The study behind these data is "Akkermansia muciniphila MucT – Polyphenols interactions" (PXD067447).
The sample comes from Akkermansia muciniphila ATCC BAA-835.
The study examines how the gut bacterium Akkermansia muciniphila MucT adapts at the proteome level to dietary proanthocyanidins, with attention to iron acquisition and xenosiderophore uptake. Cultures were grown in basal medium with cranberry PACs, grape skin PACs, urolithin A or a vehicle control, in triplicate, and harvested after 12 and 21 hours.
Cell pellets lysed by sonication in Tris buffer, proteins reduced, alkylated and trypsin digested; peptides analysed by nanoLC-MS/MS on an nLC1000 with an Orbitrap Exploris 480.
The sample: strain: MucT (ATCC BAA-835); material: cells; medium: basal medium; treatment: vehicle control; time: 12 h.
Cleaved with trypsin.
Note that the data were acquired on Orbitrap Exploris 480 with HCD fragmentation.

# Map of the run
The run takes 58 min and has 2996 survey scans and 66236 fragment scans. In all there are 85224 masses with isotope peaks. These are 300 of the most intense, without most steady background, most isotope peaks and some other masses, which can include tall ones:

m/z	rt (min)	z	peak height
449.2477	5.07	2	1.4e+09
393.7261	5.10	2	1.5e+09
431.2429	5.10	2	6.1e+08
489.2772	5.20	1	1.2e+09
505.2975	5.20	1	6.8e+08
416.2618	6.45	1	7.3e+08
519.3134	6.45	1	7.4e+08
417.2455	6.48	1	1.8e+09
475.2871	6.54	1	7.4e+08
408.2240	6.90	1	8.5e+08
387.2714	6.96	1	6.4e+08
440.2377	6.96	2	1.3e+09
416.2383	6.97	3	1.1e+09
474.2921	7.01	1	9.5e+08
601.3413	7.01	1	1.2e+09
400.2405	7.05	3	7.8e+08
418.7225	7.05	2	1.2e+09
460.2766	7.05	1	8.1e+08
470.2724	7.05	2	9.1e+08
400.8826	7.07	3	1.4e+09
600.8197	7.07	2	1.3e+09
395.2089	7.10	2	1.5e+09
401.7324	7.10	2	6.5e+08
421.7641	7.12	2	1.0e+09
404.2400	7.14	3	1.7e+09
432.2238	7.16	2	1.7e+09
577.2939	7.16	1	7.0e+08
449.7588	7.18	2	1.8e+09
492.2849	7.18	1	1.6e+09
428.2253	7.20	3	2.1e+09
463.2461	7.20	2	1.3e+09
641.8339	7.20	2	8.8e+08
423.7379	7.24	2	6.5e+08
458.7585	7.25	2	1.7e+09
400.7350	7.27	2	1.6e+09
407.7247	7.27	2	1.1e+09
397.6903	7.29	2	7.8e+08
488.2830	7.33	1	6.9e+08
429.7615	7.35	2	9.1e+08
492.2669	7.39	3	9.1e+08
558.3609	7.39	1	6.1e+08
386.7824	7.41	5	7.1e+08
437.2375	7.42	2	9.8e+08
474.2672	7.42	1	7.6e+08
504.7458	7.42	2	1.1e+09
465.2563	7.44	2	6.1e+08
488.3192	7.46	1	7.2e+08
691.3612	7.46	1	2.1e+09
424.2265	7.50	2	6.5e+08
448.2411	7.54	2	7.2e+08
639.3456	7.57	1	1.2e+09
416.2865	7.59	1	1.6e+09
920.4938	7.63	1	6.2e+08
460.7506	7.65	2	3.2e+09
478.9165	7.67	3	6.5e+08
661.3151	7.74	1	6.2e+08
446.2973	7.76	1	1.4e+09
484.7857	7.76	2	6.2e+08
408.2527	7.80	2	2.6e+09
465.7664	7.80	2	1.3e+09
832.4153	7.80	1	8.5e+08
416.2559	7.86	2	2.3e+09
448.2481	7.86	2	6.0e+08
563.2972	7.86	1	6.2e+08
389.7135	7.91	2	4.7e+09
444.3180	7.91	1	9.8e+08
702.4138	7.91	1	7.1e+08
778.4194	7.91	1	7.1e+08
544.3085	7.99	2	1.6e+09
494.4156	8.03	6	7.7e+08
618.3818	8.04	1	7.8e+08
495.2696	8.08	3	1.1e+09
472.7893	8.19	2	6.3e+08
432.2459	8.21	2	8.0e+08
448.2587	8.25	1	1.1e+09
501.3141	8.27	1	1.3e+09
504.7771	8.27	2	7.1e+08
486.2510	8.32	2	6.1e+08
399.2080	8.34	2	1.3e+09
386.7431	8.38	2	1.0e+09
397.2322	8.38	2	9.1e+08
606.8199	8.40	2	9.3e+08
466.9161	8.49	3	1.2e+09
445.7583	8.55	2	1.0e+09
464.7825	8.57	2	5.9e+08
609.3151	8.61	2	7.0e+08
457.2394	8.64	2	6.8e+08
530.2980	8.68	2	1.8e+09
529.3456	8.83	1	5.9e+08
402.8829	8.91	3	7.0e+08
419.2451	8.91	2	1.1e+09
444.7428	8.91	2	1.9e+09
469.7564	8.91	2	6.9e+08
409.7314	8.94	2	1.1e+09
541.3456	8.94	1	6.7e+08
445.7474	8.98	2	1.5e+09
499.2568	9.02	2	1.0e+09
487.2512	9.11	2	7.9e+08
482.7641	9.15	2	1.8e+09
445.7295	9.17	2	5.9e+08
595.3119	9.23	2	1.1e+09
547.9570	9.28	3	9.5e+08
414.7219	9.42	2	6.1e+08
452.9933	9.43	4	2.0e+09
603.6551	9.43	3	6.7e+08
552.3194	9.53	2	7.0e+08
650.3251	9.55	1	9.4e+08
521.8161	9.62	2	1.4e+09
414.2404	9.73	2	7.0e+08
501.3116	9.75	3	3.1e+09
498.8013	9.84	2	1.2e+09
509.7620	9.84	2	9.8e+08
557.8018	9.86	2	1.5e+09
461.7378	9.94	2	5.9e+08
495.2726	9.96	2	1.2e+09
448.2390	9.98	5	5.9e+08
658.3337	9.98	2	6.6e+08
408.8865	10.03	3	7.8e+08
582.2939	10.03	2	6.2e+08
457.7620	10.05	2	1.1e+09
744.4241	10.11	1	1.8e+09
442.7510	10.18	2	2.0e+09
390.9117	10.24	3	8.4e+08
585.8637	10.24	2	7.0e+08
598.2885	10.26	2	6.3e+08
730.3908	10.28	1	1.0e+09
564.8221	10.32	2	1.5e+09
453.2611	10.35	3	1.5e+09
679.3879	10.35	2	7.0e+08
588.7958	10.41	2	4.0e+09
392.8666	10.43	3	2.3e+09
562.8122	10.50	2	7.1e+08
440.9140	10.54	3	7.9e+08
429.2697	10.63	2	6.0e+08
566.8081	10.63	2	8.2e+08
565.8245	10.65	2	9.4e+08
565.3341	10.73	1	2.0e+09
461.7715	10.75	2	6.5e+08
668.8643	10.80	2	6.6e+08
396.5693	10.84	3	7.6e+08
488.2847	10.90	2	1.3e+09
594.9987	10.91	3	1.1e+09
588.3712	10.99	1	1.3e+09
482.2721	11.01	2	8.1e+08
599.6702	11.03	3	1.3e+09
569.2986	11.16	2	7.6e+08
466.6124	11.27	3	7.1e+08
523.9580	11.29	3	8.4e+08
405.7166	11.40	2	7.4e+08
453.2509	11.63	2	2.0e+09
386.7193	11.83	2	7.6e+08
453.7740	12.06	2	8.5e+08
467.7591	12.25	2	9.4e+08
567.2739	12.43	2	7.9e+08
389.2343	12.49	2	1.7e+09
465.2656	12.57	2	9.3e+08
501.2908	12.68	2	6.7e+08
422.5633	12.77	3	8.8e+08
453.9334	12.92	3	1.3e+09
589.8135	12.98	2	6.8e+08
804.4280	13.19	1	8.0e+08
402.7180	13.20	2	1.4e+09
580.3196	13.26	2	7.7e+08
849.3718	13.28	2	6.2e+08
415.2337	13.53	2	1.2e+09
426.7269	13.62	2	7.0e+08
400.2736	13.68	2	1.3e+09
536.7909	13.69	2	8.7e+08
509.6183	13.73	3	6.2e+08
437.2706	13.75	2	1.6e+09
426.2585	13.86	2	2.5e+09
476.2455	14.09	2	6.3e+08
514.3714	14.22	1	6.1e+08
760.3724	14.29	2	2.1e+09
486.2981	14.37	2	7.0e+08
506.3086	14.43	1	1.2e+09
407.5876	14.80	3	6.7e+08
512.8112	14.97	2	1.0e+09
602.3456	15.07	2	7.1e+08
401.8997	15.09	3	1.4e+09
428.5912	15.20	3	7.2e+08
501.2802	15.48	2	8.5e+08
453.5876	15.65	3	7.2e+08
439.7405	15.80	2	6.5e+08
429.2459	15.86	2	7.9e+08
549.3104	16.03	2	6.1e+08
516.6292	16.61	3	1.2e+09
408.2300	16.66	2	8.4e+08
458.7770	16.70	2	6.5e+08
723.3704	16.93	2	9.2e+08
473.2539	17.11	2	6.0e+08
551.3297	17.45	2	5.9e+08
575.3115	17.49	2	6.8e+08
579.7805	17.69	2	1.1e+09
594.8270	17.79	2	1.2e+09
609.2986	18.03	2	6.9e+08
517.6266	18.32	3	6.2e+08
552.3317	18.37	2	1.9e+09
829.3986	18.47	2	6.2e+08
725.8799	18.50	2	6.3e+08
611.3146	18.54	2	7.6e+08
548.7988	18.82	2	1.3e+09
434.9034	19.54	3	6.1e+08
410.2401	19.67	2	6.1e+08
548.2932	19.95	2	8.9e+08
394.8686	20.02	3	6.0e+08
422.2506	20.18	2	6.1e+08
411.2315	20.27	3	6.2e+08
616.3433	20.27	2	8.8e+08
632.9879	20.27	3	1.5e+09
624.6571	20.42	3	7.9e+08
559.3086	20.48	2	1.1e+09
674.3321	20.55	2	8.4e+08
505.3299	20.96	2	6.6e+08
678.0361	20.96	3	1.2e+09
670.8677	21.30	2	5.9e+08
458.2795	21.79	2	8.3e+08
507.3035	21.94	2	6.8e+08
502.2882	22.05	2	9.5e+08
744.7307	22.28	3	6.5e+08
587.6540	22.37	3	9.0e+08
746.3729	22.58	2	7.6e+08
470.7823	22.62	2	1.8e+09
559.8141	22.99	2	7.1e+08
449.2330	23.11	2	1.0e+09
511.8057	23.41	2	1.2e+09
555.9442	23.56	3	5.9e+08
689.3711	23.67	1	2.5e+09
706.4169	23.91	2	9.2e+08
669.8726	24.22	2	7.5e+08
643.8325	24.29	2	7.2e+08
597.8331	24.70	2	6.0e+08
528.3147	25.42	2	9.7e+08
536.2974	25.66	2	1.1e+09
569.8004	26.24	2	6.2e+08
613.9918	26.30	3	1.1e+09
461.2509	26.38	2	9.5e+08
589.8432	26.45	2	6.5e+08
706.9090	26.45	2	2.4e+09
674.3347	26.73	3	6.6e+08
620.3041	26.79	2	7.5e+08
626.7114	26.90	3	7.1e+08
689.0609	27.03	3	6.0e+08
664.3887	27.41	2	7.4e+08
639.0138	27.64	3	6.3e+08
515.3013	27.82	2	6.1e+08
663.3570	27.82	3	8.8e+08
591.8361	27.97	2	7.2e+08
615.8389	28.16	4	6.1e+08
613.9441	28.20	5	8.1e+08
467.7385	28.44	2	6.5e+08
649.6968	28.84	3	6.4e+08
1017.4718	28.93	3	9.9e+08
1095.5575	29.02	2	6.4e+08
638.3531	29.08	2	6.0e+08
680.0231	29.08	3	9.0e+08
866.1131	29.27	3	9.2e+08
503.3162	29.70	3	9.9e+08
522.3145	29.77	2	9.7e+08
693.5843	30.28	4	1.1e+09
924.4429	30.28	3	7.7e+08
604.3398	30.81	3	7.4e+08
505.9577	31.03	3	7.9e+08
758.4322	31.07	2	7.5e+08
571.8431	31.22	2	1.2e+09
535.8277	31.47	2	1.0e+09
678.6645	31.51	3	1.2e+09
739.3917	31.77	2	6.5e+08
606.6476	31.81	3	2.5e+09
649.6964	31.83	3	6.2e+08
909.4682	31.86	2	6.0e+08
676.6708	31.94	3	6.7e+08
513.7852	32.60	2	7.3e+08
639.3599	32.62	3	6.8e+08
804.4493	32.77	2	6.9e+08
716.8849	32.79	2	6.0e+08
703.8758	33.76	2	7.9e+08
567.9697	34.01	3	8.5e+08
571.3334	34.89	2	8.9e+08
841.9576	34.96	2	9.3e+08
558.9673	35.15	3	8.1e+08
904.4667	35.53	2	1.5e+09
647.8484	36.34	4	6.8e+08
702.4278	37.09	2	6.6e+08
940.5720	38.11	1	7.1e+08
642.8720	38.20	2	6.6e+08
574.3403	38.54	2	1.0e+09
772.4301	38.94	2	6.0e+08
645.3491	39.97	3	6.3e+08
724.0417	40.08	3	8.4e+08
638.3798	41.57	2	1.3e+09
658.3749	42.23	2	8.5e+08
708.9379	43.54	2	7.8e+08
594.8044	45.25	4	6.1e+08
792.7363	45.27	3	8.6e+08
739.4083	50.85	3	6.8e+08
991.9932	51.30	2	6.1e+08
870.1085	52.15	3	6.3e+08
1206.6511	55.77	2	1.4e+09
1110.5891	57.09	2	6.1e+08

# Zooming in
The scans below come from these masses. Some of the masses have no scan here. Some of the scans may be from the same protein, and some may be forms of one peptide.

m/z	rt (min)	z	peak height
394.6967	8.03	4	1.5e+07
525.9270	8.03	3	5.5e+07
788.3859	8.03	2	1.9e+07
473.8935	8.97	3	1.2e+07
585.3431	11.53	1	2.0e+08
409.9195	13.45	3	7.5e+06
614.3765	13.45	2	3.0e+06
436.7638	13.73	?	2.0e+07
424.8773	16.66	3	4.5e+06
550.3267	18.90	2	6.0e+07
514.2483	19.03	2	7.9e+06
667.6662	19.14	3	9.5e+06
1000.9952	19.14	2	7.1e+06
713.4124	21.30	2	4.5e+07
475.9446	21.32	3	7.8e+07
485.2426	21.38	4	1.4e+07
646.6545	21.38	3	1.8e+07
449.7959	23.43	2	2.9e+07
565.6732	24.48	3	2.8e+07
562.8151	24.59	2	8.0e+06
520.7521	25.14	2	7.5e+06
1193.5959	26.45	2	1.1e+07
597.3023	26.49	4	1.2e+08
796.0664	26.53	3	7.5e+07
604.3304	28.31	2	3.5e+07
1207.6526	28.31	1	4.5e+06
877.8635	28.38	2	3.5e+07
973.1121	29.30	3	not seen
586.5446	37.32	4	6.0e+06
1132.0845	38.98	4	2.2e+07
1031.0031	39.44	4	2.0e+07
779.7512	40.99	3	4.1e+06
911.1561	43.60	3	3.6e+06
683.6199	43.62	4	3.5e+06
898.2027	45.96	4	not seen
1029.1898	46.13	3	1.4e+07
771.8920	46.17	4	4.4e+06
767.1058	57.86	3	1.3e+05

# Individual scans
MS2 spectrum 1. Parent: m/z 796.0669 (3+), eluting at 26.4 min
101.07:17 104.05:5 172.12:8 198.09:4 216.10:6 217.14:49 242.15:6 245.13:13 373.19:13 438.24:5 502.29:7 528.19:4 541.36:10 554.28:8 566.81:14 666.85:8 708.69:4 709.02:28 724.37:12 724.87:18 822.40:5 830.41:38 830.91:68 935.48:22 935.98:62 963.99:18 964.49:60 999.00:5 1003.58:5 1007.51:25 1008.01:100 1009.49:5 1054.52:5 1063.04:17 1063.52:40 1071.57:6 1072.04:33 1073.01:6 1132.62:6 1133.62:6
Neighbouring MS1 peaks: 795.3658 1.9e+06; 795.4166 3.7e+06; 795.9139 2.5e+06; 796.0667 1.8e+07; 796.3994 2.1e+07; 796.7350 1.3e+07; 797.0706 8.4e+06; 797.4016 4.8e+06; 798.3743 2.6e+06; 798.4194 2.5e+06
Top candidate: MIQSGPLPDEADEPHLDRLPR
P(correct): 0.90
Peak annotations:
541.36 y4+
1003.58 y8+
502.29 y8++
1132.62 y9+
566.81 y9++
724.37 y12++
830.41 y14++
935.48 y16++
963.99 y17++
1007.51 y18++
245.13 b2+
373.19 b3+
999.00 y18-NH3++
217.14 a2+
528.19 int. PDEAD
101.07 imm Q
104.05 imm M
724.87 y12++ iso1
830.91 y14++ iso1
1133.62 y9+ iso1

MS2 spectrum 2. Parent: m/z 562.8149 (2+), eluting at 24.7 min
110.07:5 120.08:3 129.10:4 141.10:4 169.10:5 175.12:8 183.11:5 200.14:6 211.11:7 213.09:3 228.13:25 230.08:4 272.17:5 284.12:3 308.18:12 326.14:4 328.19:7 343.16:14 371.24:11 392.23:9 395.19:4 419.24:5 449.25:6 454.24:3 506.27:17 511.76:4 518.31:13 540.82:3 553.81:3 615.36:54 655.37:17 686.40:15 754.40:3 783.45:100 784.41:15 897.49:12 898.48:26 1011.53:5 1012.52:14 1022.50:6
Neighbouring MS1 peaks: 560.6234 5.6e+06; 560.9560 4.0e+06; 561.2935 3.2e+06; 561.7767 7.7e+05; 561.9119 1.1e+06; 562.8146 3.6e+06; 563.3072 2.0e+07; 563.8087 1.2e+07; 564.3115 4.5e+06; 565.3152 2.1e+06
Top candidate: INLEHFPVR
P(correct): 0.99
Peak annotations:
175.12 y1+
371.24 y3+
518.31 y4+
655.37 y5+
328.19 y5++
784.41 y6+
897.49 y7+
449.25 y7++
1011.53 y8+
506.27 y8++
228.13 b2+
211.11 b2-NH3+
200.14 a2+
553.81 p-H2O++
110.07 imm H
120.08 imm F
Further peaks fit a co-eluting peptide: INDPAPVFPR (2+, m/z 563.31): y2+ 272.17, b3+ 343.16, y3+ 419.24, y5+ 615.36, y6+ 686.40, y7+ 783.45, y8+ 898.48, y9+ 1012.52

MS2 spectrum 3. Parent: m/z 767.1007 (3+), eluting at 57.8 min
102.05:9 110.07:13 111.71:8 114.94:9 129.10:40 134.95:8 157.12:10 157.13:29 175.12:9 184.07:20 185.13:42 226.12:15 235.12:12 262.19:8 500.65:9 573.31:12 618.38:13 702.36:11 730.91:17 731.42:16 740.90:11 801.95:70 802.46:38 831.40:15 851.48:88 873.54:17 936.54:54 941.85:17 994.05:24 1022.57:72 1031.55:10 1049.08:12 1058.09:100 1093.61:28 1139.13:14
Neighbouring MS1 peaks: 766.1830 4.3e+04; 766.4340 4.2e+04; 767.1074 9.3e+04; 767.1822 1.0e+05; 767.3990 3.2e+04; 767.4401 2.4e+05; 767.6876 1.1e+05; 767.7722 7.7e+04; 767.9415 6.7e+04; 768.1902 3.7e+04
Top candidate: LAAGDGLVAAVERGLEFIASAIR
P(correct): 0.90
Peak annotations:
175.12 y1+
730.91 y13++
801.95 y15++
851.48 y16++
936.54 y18++
994.05 y19++
1022.57 y20++
1058.09 y21++
1093.61 y22++
185.13 b2+
1049.08 y21-H2O++
157.13 a2+
102.05 imm E

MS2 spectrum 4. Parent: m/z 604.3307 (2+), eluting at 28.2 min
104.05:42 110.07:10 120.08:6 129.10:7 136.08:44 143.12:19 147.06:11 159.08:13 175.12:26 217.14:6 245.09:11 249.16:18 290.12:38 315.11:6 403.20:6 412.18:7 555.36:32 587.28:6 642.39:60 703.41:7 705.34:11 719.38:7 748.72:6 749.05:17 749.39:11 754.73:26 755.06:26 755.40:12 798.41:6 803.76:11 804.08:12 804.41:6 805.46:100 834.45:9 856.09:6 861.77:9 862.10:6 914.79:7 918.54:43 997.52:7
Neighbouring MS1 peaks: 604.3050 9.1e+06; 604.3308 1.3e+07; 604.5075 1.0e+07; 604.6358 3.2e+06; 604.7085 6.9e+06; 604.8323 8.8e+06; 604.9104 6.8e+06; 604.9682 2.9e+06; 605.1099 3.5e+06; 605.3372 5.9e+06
Top candidate: TGMLYSPAIVR
P(correct): 0.99
Peak annotations:
175.12 y1+
555.36 y5+
642.39 y6+
805.46 y7+
918.54 y8+
159.08 b2+
290.12 b3+
403.20 b4+
104.05 imm M
136.08 imm Y

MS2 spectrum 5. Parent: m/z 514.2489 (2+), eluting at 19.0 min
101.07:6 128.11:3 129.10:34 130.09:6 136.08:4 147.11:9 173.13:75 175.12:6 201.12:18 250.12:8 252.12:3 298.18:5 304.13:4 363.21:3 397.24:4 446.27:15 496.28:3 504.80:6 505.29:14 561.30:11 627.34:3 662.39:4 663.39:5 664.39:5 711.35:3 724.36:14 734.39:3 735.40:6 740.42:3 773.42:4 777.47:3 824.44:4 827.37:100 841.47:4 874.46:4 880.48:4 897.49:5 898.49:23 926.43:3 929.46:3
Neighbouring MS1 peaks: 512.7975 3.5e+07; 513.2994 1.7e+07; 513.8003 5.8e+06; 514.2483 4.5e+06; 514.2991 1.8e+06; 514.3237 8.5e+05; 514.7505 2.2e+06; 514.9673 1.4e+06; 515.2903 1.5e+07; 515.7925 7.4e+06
Top candidate: TVCYDSIAR
P(correct): 0.99
Peak annotations:
175.12 y1+
446.27 y4+
561.30 y5+
724.36 y6+
827.37 y7+
926.43 y8+
201.12 b2+
304.13 b3+
173.13 a2+
136.08 imm Y

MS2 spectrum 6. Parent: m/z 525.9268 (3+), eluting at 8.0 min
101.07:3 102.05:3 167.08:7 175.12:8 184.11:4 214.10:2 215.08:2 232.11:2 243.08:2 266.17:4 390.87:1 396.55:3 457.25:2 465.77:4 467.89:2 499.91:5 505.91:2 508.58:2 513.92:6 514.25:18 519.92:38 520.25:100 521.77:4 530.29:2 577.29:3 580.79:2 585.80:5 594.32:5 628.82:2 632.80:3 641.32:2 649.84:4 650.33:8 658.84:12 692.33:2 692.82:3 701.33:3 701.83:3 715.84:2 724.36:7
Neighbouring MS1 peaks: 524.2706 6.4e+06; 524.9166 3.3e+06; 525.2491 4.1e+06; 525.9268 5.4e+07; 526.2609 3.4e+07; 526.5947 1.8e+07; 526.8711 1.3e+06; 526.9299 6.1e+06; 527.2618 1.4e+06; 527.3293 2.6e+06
Top candidate: QMEQENRESLRR
P(correct): 0.99
Peak annotations:
175.12 y1+
266.17 y4++
465.77 y7++
530.29 y8++
594.32 y9++
396.55 y9+++
658.84 y10++
724.36 y11++
701.33 b11++
457.25 y7-NH3++
521.77 y8-NH3++
585.80 y9-NH3++
649.84 y10-H2O++
650.33 y10-NH3++
715.84 y11-NH3++
243.08 b2-NH3+
692.33 b11-H2O++
692.82 b11-NH3++
101.07 a1+
232.11 a2+
519.92 p-H2O+++
520.25 p-NH3+++
102.05 imm E
701.83 b11++ iso1

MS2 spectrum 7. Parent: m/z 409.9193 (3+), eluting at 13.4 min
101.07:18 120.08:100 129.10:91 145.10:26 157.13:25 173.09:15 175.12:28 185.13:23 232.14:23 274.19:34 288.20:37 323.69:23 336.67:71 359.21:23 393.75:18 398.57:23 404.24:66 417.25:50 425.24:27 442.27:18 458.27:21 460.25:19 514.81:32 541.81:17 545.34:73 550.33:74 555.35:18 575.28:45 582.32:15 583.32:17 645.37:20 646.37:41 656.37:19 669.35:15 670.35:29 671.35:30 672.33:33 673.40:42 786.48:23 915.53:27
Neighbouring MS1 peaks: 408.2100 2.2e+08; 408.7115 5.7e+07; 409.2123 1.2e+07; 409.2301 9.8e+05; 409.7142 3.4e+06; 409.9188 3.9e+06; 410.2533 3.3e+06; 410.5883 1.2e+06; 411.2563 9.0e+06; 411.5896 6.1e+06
Top candidate: KALEIQKELR
P(correct): 0.99
Peak annotations:
175.12 y1+
288.20 y2+
417.25 y3+
545.34 y4+
673.40 y5+
786.48 y6+
393.75 y6++
915.53 y7+
458.27 y7++
514.81 y8++
550.33 y9++
442.27 b4+
555.35 b5+
656.37 y5-NH3+
541.81 y9-NH3++
425.24 b4-NH3+
404.24 p-NH3+++
157.13 int. AL-CO
185.13 int. AL
101.07 imm Q

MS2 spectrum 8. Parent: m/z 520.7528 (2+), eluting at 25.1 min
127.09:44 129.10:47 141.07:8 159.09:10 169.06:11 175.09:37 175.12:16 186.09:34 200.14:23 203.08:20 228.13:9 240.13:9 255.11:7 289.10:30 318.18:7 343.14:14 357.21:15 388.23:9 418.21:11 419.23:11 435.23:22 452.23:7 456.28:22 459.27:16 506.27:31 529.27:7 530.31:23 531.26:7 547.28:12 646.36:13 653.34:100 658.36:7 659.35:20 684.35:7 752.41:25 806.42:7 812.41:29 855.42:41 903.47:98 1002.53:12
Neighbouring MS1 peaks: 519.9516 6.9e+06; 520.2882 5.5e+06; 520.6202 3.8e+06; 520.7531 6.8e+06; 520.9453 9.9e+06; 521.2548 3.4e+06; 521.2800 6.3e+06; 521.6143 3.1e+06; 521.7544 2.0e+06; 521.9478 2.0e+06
Top candidate: ANCVFAPYR
P(correct): 0.99
Peak annotations:
175.12 y1+
435.23 y3+
506.27 y4+
653.34 y5+
752.41 y6+
855.42 y7+
186.09 b2+
289.10 b3+
418.21 y3-NH3+
169.06 b2-NH3+
Further peaks fit a co-eluting peptide: AMVEKVPFEAAVNR (3+, m/z 520.95): b2+ 203.08, y3+ 388.23, y4+ 459.27, b6+ 658.36, y6+ 659.35, y7+ 806.42, y8+ 903.47, y9+ 1002.53

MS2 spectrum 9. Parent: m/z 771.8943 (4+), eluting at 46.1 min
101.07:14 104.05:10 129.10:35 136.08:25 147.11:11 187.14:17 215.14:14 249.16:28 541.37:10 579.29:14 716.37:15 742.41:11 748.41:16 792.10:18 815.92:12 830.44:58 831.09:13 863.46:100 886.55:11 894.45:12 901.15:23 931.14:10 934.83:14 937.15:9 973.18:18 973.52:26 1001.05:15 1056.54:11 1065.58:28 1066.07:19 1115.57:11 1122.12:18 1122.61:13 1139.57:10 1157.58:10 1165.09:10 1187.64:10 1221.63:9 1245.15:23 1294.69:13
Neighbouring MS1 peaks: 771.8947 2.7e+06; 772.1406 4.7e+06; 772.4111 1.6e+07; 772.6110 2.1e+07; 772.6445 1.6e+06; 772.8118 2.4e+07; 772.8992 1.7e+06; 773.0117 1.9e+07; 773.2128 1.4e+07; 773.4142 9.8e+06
Top candidate: YLQEYIKTGINMAQSAASDHDFTVLIR
P(correct): 0.60
Alternatives: something else - 0.40
Peak annotations:
1115.57 y9+
716.37 y13++
815.92 y15++
249.16 a2+
101.07 imm Q
104.05 imm M
136.08 imm Y

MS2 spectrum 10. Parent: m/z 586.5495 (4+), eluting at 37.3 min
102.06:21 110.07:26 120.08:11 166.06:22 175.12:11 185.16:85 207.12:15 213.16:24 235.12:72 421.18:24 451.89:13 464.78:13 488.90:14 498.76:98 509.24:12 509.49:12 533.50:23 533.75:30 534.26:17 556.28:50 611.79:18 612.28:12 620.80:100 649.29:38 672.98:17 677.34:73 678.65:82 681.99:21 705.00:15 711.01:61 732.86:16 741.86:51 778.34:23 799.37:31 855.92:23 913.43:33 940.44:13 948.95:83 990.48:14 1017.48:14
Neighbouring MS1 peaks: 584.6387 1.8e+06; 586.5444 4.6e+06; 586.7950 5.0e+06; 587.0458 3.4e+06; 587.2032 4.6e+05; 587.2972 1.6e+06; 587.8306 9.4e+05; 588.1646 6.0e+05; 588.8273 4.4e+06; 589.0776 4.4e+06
Top candidate: VLPHADLDELEDHFRYAFR
P(correct): 0.90
Peak annotations:
175.12 y1+
498.76 y7++
556.28 y8++
620.80 y9++
677.34 y10++
451.89 y10+++
741.86 y11++
799.37 y12++
855.92 y13++
913.43 y14++
948.95 y15++
1017.48 y16++
678.65 y16+++
509.24 y16++++
711.01 y17+++
533.50 y17++++
213.16 b2+
990.48 b9+
611.79 y9-H2O++
612.28 y9-NH3++
732.86 y11-H2O++
940.44 y15-NH3++
185.16 a2+
207.12 int. PH-CO
235.12 int. PH
421.18 int. PHAD
534.26 int. PHADL
649.29 int. PHADLD
102.06 imm E
110.07 imm H
120.08 imm F
509.49 y16++++ iso1
533.75 y17++++ iso1

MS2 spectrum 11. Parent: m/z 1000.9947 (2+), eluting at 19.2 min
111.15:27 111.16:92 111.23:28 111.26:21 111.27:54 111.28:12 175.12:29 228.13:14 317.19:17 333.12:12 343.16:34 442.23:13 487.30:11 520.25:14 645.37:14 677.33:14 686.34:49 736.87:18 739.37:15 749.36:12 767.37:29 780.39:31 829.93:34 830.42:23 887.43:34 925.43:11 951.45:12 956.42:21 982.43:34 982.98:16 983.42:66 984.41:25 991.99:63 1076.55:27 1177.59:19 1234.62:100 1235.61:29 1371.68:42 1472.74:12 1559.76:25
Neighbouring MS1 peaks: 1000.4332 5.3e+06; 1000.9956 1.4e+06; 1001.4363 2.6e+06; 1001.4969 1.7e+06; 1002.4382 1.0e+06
Top candidate: VQDVSTHGTGC[+71.0371]SLSAAVAAR
P(correct): 0.70
Alternatives: something else - 0.30
Peak annotations:
175.12 y1+
317.19 y3+
487.30 y5+
645.37 y7+
1076.55 y11+
1177.59 y12+
1234.62 y13+
1371.68 y14+
686.34 y14++
1472.74 y15+
736.87 y15++
1559.76 y16+
780.39 y16++
829.93 y17++
887.43 y18++
951.45 y19++
228.13 b2+
343.16 b3+
442.23 b4+
767.37 b7+
925.43 b9+
677.33 y14-H2O++
749.36 b7-H2O+
739.37 a7+
991.99 p-H2O++
333.12 int. TGC[+71.0371]

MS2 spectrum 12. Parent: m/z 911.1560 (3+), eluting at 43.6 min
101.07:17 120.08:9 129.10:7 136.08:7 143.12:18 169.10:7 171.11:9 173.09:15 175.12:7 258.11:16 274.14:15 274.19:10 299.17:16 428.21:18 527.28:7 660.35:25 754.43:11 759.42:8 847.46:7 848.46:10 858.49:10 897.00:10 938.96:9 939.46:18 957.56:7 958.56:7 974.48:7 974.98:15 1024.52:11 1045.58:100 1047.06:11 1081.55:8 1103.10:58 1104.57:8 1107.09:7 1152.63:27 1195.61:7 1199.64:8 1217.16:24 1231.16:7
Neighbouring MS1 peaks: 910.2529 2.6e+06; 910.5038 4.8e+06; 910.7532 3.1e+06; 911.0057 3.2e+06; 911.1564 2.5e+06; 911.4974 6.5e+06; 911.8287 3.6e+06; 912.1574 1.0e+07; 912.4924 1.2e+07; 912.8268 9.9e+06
Top candidate: GIQEVDPSLVADQVRINLEHFPVR
P(correct): 0.90
Peak annotations:
175.12 y1+
274.19 y2+
754.43 y12++
847.46 y14++
897.00 y15++
1045.58 y18++
1103.10 y19++
1152.63 y20++
1217.16 y21++
171.11 b2+
299.17 b3+
428.21 b4+
527.28 b5+
143.12 a2+
258.11 int. QE
101.07 imm Q
120.08 imm F

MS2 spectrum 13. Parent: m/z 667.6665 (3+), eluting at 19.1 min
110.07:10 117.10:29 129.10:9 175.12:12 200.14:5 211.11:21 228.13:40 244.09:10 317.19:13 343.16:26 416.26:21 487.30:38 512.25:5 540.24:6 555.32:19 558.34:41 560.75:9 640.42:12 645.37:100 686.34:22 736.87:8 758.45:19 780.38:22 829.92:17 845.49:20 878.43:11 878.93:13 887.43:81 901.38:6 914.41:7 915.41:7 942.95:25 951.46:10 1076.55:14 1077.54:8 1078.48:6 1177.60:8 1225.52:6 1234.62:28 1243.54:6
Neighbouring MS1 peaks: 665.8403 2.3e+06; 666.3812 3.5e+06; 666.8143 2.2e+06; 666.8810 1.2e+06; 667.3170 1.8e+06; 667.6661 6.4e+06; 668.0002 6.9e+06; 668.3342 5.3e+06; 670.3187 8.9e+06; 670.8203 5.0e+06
Top candidate: VQDVSTHGTGC[+71.0371]SLSAAVAAR
P(correct): 0.75
Alternatives: something else - 0.25
Peak annotations:
175.12 y1+
317.19 y3+
416.26 y4+
487.30 y5+
558.34 y6+
645.37 y7+
758.45 y8+
845.49 y9+
1076.55 y11+
1177.60 y12+
1234.62 y13+
686.34 y14++
736.87 y15++
780.38 y16++
829.92 y17++
887.43 y18++
951.46 y19++
228.13 b2+
343.16 b3+
1243.54 b12+
878.43 b18++
942.95 y19-NH3++
211.11 b2-NH3+
1225.52 b12-H2O+
200.14 a2+
244.09 int. QD
110.07 imm H
878.93 b18++ iso1

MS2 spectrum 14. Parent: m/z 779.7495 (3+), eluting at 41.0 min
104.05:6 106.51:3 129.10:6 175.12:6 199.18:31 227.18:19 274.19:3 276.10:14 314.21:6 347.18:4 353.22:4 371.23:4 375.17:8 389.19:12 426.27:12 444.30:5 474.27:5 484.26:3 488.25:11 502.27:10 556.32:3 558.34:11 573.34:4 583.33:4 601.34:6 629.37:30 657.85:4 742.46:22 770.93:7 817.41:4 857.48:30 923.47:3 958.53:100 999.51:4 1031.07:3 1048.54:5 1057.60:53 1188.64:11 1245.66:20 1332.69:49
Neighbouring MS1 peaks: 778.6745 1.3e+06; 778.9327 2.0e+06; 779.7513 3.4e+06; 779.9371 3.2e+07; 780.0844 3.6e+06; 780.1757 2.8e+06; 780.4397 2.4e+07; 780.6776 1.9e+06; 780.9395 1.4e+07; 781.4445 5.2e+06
Top candidate: KLVETLAEDMGKVCLKEFGAR
P(correct): 0.60
Alternatives: something else - 0.40
Peak annotations:
175.12 y1+
923.47 y8+
1048.54 y19++
104.05 imm M
Further peaks fit a co-eluting peptide: LLSGMVTDIANGIVR (2+, m/z 779.94): b2+ 227.18, y2+ 274.19, b3+ 314.21, b4+ 371.23, y4+ 444.30, b5+ 502.27, y5+ 558.34, b6+ 601.34, y6+ 629.37, y7+ 742.46, b8+ 817.41, y8+ 857.48, y9+ 958.53, y10+ 1057.60, y11+ 1188.64, y12+ 1245.66, y13+ 1332.69

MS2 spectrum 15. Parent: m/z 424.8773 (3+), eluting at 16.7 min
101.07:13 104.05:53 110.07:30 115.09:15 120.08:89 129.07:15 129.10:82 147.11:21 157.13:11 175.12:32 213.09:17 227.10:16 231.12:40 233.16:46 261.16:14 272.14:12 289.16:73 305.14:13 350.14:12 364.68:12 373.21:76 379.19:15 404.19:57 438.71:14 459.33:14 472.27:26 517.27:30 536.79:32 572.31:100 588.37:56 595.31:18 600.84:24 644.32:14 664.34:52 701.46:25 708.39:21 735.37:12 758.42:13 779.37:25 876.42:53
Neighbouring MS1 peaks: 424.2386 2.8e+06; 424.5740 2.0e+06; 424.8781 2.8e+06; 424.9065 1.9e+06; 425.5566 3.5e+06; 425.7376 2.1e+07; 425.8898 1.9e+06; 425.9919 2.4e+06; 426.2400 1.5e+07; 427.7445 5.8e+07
Top candidate: MKHPDFLDNR
P(correct): 0.99
Peak annotations:
175.12 y1+
289.16 y2+
404.19 y3+
517.27 y4+
664.34 y5+
779.37 y6+
876.42 y7+
438.71 y7++
305.14 b5++
272.14 y2-NH3+
379.19 b3-H2O+
213.09 int. PD
233.16 int. FL-CO
261.16 int. FL
104.05 imm M
110.07 imm H
120.08 imm F

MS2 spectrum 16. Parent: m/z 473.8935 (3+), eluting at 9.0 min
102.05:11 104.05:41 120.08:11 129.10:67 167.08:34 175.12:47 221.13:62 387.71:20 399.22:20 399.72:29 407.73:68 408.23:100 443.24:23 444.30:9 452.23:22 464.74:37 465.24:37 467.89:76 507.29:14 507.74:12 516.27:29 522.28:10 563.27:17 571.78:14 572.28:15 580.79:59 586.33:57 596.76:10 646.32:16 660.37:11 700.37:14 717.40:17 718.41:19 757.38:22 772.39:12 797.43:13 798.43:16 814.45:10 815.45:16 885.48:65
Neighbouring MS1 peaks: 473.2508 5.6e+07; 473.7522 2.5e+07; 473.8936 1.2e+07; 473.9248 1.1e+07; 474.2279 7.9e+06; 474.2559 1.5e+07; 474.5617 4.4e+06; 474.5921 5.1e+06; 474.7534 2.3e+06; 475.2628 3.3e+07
Compared with scan 6, the neutral mass is about 156.10 Da lighter. Recurring here: scan 6's y1+. Shifted by that mass, divided by the ion's charge: scan 6's y7++ to 387.71 (y6++ here), y8++ to 452.23 (y7++ here), y9++ to 516.27 (y8++ here), y10++ to 580.79 (y9++ here).
Top candidate: QMEQENRESLR
P(correct): 0.99
Peak annotations:
175.12 y1+
387.71 y6++
452.23 y7++
516.27 y8++
580.79 y9++
571.78 y9-H2O++
572.28 y9-NH3++
467.89 p-H2O+++
102.05 imm E
104.05 imm M

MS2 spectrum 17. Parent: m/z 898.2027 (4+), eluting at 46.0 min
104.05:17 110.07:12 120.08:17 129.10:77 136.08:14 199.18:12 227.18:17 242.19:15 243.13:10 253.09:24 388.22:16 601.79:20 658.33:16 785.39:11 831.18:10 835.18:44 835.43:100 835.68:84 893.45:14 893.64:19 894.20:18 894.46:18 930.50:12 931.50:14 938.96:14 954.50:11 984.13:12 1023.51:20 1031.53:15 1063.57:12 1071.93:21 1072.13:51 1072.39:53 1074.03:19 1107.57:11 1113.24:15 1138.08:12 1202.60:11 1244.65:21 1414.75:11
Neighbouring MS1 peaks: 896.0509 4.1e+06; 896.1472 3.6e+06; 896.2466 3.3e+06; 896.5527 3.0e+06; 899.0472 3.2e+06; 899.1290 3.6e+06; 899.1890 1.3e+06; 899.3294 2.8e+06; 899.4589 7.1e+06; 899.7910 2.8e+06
Top candidate: HDPRYLQEYIKTGINMAQSAASDHDFTVLIR
P(correct): 0.60
Alternatives: something else - 0.40
Peak annotations:
1023.51 y19++
1074.03 y20++
1138.08 y21++
1113.24 y29+++
835.18 y29++++
253.09 b2+
601.79 b9++
658.33 b10++
104.05 imm M
110.07 imm H
120.08 imm F
136.08 imm Y
835.43 y29++++ iso1
835.68 y29++++ iso2

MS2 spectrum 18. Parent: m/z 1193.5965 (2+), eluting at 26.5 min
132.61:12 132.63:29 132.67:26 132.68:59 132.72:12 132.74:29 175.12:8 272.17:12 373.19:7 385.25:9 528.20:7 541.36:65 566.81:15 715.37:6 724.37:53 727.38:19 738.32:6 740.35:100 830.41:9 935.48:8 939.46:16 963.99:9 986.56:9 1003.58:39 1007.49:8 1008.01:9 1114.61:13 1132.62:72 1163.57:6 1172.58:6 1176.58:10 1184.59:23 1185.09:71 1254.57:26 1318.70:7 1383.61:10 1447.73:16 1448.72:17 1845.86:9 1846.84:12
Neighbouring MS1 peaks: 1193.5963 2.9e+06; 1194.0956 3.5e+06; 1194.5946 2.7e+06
The same neutral mass as scan 1, in a different charge state and at about the same time. Recurring here: scan 1's y4+, y8+, y9+, y12++, y14++, y16++, y17++ and y18++.
Top candidate: MIQSGPLPDEADEPHLDRLPR
P(correct): 0.99
Peak annotations:
175.12 y1+
272.17 y2+
385.25 y3+
541.36 y4+
1003.58 y8+
1132.62 y9+
1318.70 y11+
1447.73 y12+
724.37 y12++
830.41 y14++
935.48 y16++
963.99 y17++
1007.49 y18++
373.19 b3+
727.38 b7+
939.46 b9+
1254.57 b12+
1383.61 b13+
986.56 y8-NH3+
1114.61 y9-H2O+
715.37 y12-H2O++
1184.59 p-H2O++
1185.09 p-NH3++
528.20 int. PDEAD
1448.72 y12+ iso1

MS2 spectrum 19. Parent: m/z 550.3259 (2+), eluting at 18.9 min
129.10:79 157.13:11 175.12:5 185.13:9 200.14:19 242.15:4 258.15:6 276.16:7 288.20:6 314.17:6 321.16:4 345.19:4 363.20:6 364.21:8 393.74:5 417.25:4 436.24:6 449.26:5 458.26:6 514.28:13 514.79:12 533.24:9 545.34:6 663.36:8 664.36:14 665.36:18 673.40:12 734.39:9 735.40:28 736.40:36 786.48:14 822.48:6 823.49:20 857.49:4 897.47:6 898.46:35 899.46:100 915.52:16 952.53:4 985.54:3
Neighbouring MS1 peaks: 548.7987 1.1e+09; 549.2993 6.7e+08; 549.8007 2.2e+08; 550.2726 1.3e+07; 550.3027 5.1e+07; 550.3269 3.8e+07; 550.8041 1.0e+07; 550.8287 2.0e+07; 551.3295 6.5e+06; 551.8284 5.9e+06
Relative to scan 7, the neutral mass is about 128.10 Da lighter. Recurring here: that scan's y2+, y3+, y4+, y5+, y6+, y6++, y7+ and y7++. Moved by the same mass: that scan's b4+ to 314.17 (b3+ here).
Top candidate: ALEIQKELR
P(correct): 0.99
Peak annotations:
175.12 y1+
288.20 y2+
417.25 y3+
545.34 y4+
673.40 y5+
786.48 y6+
393.74 y6++
915.52 y7+
458.26 y7++
185.13 b2+
314.17 b3+
449.26 y7-H2O++
157.13 a2+

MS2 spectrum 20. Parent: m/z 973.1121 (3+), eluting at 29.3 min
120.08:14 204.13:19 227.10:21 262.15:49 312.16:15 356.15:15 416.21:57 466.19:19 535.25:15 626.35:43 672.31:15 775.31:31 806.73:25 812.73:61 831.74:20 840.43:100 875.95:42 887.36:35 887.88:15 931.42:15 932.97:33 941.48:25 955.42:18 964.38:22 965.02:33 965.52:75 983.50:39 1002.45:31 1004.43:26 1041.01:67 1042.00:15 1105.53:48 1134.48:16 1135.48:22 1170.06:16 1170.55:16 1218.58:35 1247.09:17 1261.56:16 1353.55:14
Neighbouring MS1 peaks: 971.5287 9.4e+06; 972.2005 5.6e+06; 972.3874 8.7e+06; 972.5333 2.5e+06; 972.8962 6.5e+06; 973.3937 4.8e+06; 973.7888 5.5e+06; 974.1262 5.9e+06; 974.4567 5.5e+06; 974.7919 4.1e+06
Top candidate: EASEHGYMVITGGGPGIMQAANEGAGEQR
P(correct): 0.60
Alternatives: something else - 0.40
Peak annotations:
931.42 y9+
1002.45 y10+
1261.56 y12+
1004.43 b9+
1170.55 b24-H2O++

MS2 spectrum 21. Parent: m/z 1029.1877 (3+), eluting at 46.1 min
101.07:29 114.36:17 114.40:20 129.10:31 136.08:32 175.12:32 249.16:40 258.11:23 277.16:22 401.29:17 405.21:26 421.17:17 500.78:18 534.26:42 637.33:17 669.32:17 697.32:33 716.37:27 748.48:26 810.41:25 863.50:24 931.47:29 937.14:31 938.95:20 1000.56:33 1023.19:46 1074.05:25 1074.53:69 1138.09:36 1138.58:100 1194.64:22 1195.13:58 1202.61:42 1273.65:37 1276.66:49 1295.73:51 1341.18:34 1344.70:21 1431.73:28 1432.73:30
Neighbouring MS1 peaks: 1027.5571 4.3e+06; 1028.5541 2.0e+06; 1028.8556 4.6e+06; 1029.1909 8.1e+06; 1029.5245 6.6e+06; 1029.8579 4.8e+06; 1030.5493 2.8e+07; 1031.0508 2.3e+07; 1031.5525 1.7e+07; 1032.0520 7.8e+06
Top candidate: YLQEYIKTGIN[+0.9840]MAQSAASDHDFTVLIR
P(correct): 0.55
Alternatives: YLQEYIKTGINMAQ[+0.9840]SAASDHDFTVLIR - 0.40
Peak annotations, taking the likeliest candidate:
175.12 y1+
401.29 y3+
748.48 y6+
863.50 y7+
1000.56 y8+
500.78 y8++
1202.61 y10+
1273.65 y11+
637.33 y11++
1344.70 y12+
1431.73 y13+
716.37 y13++
938.95 y17++
1074.53 y20++
1138.58 y21++
1195.13 y22++
1276.66 y23++
1341.18 y24++
937.14 y25+++
277.16 b2+
405.21 b3+
534.26 b4+
697.32 b5+
810.41 b6+
249.16 a2+
669.32 a5+
1023.19 p-H2O+++
258.11 int. QE
421.17 int. QEY
101.07 imm Q
136.08 imm Y
1432.73 y13+ iso1

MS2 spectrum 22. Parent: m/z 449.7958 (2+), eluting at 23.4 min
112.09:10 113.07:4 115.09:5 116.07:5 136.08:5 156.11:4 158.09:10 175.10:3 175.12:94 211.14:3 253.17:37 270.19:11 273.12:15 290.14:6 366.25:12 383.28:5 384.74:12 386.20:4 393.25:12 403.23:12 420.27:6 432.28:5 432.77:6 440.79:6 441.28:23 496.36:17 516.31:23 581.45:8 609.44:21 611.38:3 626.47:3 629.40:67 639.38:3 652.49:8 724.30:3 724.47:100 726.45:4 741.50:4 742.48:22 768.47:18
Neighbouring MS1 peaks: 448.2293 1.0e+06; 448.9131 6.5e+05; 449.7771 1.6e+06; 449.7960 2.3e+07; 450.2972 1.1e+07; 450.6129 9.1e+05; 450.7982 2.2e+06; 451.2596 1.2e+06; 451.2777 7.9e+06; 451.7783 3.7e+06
Top candidate: LRLLIDR
P(correct): 0.50
Alternatives: LRLLLDR - 0.50
Peak annotations, taking the likeliest candidate:
175.12 y1+
290.14 y2+
403.23 y3+
516.31 y4+
629.40 y5+
393.25 y6++
270.19 b2+
383.28 b3+
496.36 b4+
609.44 b5+
724.47 b6+
158.09 y1-NH3+
273.12 y2-NH3+
386.20 y3-NH3+
611.38 y5-H2O+
768.47 y6-NH3+
384.74 y6-NH3++
253.17 b2-NH3+
366.25 b3-NH3+
581.45 a5+
440.79 p-H2O++
441.28 p-NH3++
112.09 imm R-NH3

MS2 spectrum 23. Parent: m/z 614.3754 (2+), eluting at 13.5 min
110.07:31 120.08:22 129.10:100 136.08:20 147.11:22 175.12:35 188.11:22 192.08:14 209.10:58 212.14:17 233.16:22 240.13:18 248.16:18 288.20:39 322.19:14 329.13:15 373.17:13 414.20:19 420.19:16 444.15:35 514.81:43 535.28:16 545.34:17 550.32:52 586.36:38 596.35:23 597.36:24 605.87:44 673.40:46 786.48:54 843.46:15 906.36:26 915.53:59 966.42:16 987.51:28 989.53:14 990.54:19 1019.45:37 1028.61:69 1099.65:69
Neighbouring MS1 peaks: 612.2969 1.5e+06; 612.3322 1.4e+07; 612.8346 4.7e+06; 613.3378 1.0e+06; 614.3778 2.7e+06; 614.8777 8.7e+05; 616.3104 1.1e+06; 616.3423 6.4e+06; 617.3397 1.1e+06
The same neutral mass as scan 7, at another charge and at about the same time. Shared peaks include that scan's y1+, y2+, y4+, y5+, y6+, y7+, y8++ and y9++.
Top candidate: KALEIQKELR
P(correct): 0.99
Peak annotations:
175.12 y1+
288.20 y2+
545.34 y4+
673.40 y5+
786.48 y6+
915.53 y7+
1028.61 y8+
514.81 y8++
1099.65 y9+
550.32 y9++
605.87 p-NH3++

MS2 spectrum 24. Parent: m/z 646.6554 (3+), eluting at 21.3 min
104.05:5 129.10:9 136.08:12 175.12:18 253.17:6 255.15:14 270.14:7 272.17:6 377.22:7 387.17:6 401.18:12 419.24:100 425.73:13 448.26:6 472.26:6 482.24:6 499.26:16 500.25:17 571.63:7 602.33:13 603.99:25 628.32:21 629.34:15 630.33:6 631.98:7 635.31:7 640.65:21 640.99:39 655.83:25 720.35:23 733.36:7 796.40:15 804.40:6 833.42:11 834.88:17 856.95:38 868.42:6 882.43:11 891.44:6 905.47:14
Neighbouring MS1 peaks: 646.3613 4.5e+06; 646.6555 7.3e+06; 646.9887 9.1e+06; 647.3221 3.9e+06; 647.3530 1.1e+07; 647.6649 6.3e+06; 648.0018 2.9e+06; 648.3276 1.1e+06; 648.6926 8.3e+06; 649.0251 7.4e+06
Top candidate: IRNDEPAYETAREFAR
P(correct): 0.90
Peak annotations:
175.12 y1+
425.73 y7++
655.83 y11++
720.35 y12++
834.88 y14++
499.26 b4+
796.40 b7+
882.43 b15++
833.42 y7-NH3+
253.17 b2-NH3+
640.65 p-H2O+++
136.08 imm Y
640.99 p-H2O+++ iso1

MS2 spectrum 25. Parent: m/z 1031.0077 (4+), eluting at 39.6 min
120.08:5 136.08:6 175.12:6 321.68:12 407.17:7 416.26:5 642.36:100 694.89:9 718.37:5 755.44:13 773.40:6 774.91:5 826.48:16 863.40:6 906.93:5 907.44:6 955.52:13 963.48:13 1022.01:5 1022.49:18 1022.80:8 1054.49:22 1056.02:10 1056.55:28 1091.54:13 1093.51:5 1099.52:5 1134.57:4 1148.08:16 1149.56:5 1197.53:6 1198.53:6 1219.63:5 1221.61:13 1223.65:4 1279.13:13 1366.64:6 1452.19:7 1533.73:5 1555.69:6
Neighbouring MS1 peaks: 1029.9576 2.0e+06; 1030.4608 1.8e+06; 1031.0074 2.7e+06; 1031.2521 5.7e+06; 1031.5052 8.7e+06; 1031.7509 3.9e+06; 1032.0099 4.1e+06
Top candidate: no peptide assigned

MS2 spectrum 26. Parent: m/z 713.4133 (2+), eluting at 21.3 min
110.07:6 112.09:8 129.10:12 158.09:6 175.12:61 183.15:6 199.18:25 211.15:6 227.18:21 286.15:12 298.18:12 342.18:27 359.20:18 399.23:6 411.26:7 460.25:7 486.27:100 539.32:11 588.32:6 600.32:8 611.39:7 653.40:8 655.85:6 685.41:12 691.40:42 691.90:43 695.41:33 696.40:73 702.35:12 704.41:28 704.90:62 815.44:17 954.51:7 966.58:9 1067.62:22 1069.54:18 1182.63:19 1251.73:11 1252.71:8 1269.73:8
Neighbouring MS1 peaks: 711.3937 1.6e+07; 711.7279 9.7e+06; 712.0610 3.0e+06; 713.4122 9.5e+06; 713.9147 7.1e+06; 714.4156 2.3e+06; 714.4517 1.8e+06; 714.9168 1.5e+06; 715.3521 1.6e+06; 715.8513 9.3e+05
Top candidate: LLIDRINQTPSR
P(correct): 0.99
Peak annotations:
175.12 y1+
359.20 y3+
460.25 y4+
588.32 y5+
702.35 y6+
815.44 y7+
486.27 y8++
600.32 y10++
227.18 b2+
611.39 b5+
966.58 b8+
1067.62 b9+
1251.73 b11+
158.09 y1-NH3+
342.18 y3-NH3+
954.51 y8-NH3+
1069.54 y9-NH3+
1182.63 y10-NH3+
199.18 a2+
704.41 p-H2O++
704.90 p-NH3++
112.09 imm R-NH3

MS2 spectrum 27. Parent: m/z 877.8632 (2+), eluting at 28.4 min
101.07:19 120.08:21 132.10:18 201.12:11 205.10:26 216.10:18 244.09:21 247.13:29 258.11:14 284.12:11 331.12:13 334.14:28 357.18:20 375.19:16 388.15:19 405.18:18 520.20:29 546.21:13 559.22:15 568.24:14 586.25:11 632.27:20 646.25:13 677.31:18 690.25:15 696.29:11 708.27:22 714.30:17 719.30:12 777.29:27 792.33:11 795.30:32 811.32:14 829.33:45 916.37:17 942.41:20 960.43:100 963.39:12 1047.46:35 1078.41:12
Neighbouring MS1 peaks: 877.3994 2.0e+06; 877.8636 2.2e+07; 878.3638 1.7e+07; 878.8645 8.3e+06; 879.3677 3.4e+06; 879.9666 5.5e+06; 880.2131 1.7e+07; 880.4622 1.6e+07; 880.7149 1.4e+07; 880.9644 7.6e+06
Top candidate: FGEADGMSPADGTGSQDL
P(correct): 0.99
Peak annotations:
132.10 y1+
247.13 y2+
375.19 y3+
677.31 y7+
792.33 y8+
960.43 y10+
1047.46 y11+
205.10 b2+
334.14 b3+
405.18 b4+
520.20 b5+
708.27 b7+
795.30 b8+
963.39 b10+
1078.41 b11+
357.18 y3-H2O+
942.41 y10-H2O+
559.22 b6-H2O+
690.25 b7-H2O+
777.29 b8-H2O+
216.10 int. SQ
244.09 int. QD
258.11 int. GEA
284.12 int. PAD
331.12 int. SQD
388.15 int. GSQD
101.07 imm Q
120.08 imm F

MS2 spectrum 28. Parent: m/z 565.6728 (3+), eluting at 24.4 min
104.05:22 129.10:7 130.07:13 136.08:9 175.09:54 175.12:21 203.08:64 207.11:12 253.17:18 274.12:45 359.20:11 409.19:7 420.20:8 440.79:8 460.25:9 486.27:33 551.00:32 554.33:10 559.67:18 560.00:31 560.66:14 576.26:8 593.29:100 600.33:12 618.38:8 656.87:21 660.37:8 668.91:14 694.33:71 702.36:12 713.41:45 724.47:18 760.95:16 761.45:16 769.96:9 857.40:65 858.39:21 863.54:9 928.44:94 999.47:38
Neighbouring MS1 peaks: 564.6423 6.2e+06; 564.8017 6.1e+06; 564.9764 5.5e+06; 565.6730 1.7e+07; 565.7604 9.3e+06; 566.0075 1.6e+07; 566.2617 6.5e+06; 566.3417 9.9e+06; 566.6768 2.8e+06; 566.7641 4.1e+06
Relative to scan 26, the neutral mass is about 269.18 Da heavier. Shared peaks include that scan's y1+, y3+, y4+, y6+, y8++ and y10++.
Top candidate: LRLLIDRINQTPSR
P(correct): 0.99
Peak annotations:
175.12 y1+
359.20 y3+
460.25 y4+
702.36 y6+
486.27 y8++
600.33 y10++
656.87 y11++
713.41 y12++
724.47 b6+
440.79 b7++
618.38 b10++
668.91 b11++
760.95 b13++
253.17 b2-NH3+
863.54 b7-NH3+
559.67 p-H2O+++
560.00 p-NH3+++
761.45 b13++ iso1

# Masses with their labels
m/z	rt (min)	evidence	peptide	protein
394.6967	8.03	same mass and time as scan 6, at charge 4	QMEQENRESLRR	Uncharacterized protein (B2UKU5)
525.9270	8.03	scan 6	QMEQENRESLRR	Uncharacterized protein (B2UKU5)
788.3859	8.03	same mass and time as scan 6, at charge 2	QMEQENRESLRR	Uncharacterized protein (B2UKU5)
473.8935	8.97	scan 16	QMEQENRESLR	Uncharacterized protein (B2UKU5)
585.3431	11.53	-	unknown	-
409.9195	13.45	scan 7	KALEIQKELR	Uncharacterized protein (B2UKU5)
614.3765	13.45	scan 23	KALEIQKELR	Uncharacterized protein (B2UKU5)
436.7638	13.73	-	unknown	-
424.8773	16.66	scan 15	MKHPDFLDNR	AMP nucleosidase (A0AAX0WN74)
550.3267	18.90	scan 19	ALEIQKELR	Uncharacterized protein (B2UKU5)
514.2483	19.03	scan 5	TVCYDSIAR	phosphoglycolate phosphatase (B2UL11)
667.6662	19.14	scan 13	VQDVSTHGTGC[+71.0371]SLSAAVAAR (uncertain)	hydroxymethylpyrimidine kinase (B2UMB7), if the peptide is right
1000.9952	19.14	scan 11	VQDVSTHGTGC[+71.0371]SLSAAVAAR (uncertain)	hydroxymethylpyrimidine kinase (B2UMB7), if the peptide is right
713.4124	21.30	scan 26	LLIDRINQTPSR	AMP nucleosidase (A0AAX0WN74)
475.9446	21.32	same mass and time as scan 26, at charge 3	LLIDRINQTPSR	AMP nucleosidase (A0AAX0WN74)
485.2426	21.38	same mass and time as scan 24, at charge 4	IRNDEPAYETAREFAR	AMP nucleosidase (A0AAX0WN74)
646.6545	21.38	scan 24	IRNDEPAYETAREFAR	AMP nucleosidase (A0AAX0WN74)
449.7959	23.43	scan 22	LRLLIDR (I or L uncertain)	AMP nucleosidase (A0AAX0WN74)
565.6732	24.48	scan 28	LRLLIDRINQTPSR	AMP nucleosidase (A0AAX0WN74)
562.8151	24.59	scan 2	INLEHFPVR	hydroxymethylpyrimidine kinase (B2UMB7)
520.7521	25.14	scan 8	ANCVFAPYR	AMP nucleosidase (A0AAX0WN74)
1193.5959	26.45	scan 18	MIQSGPLPDEADEPHLDRLPR	AMP nucleosidase (A0AAX0WN74)
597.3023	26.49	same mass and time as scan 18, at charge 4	MIQSGPLPDEADEPHLDRLPR	AMP nucleosidase (A0AAX0WN74)
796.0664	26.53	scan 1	MIQSGPLPDEADEPHLDRLPR	AMP nucleosidase (A0AAX0WN74)
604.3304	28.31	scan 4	TGMLYSPAIVR	hydroxymethylpyrimidine kinase (B2UMB7)
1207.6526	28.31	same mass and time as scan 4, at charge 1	TGMLYSPAIVR	hydroxymethylpyrimidine kinase (B2UMB7)
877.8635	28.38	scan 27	FGEADGMSPADGTGSQDL	Uncharacterized protein (B2UKU5)
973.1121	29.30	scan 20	EASEHGYMVITGGGPGIMQAANEGAGEQR (uncertain)	AMP nucleosidase (A0AAX0WN74), if the peptide is right
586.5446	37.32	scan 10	VLPHADLDELEDHFRYAFR	phosphoglycolate phosphatase (B2UL11)
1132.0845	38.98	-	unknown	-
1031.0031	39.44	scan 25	unknown	-
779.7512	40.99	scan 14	KLVETLAEDMGKVCLKEFGAR (uncertain)	phosphoglycolate phosphatase (B2UL11), if the peptide is right
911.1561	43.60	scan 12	GIQEVDPSLVADQVRINLEHFPVR	hydroxymethylpyrimidine kinase (B2UMB7)
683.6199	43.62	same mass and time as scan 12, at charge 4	GIQEVDPSLVADQVRINLEHFPVR	hydroxymethylpyrimidine kinase (B2UMB7)
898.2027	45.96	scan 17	HDPRYLQEYIKTGINMAQSAASDHDFTVLIR (uncertain)	AMP nucleosidase (A0AAX0WN74), if the peptide is right
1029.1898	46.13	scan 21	YLQEYIKTGIN[+0.9840]MAQSAASDHDFTVLIR (site uncertain)	AMP nucleosidase (A0AAX0WN74)
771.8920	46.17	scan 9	YLQEYIKTGINMAQSAASDHDFTVLIR (uncertain)	AMP nucleosidase (A0AAX0WN74), if the peptide is right
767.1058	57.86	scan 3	LAAGDGLVAAVERGLEFIASAIR	hydroxymethylpyrimidine kinase (B2UMB7)

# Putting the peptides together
- Scans 1, 8, 15, 18, 21, 22, 24, 26 and 28: 8 peptides of AMP nucleosidase (CXT95_04270, A0AAX0WN74). These scans cover residues 16-25, 66-92, 100-108, 121-136, 335-355 and 368-381 of its 389 residues. Scans 9, 17 and 20 may belong here too.
- Scans 2, 3, 4 and 12: 4 peptides of hydroxymethylpyrimidine kinase (Amuc_0223, B2UMB7). These scans cover residues 46-69, 73-83 and 218-240 of its 257 residues. Scans 11 and 13 may belong here too.
- Scans 5 and 10: 2 peptides of phosphoglycolate phosphatase (Amuc_1462, B2UL11). These scans cover residues 56-74 and 263-271 of its 330 residues. Scan 14 may belong here too.
- Scans 6, 7, 16, 19, 23 and 27: 5 peptides of Uncharacterized protein (Amuc_1394, B2UKU5). These scans cover residues 112-151 of its 151 residues.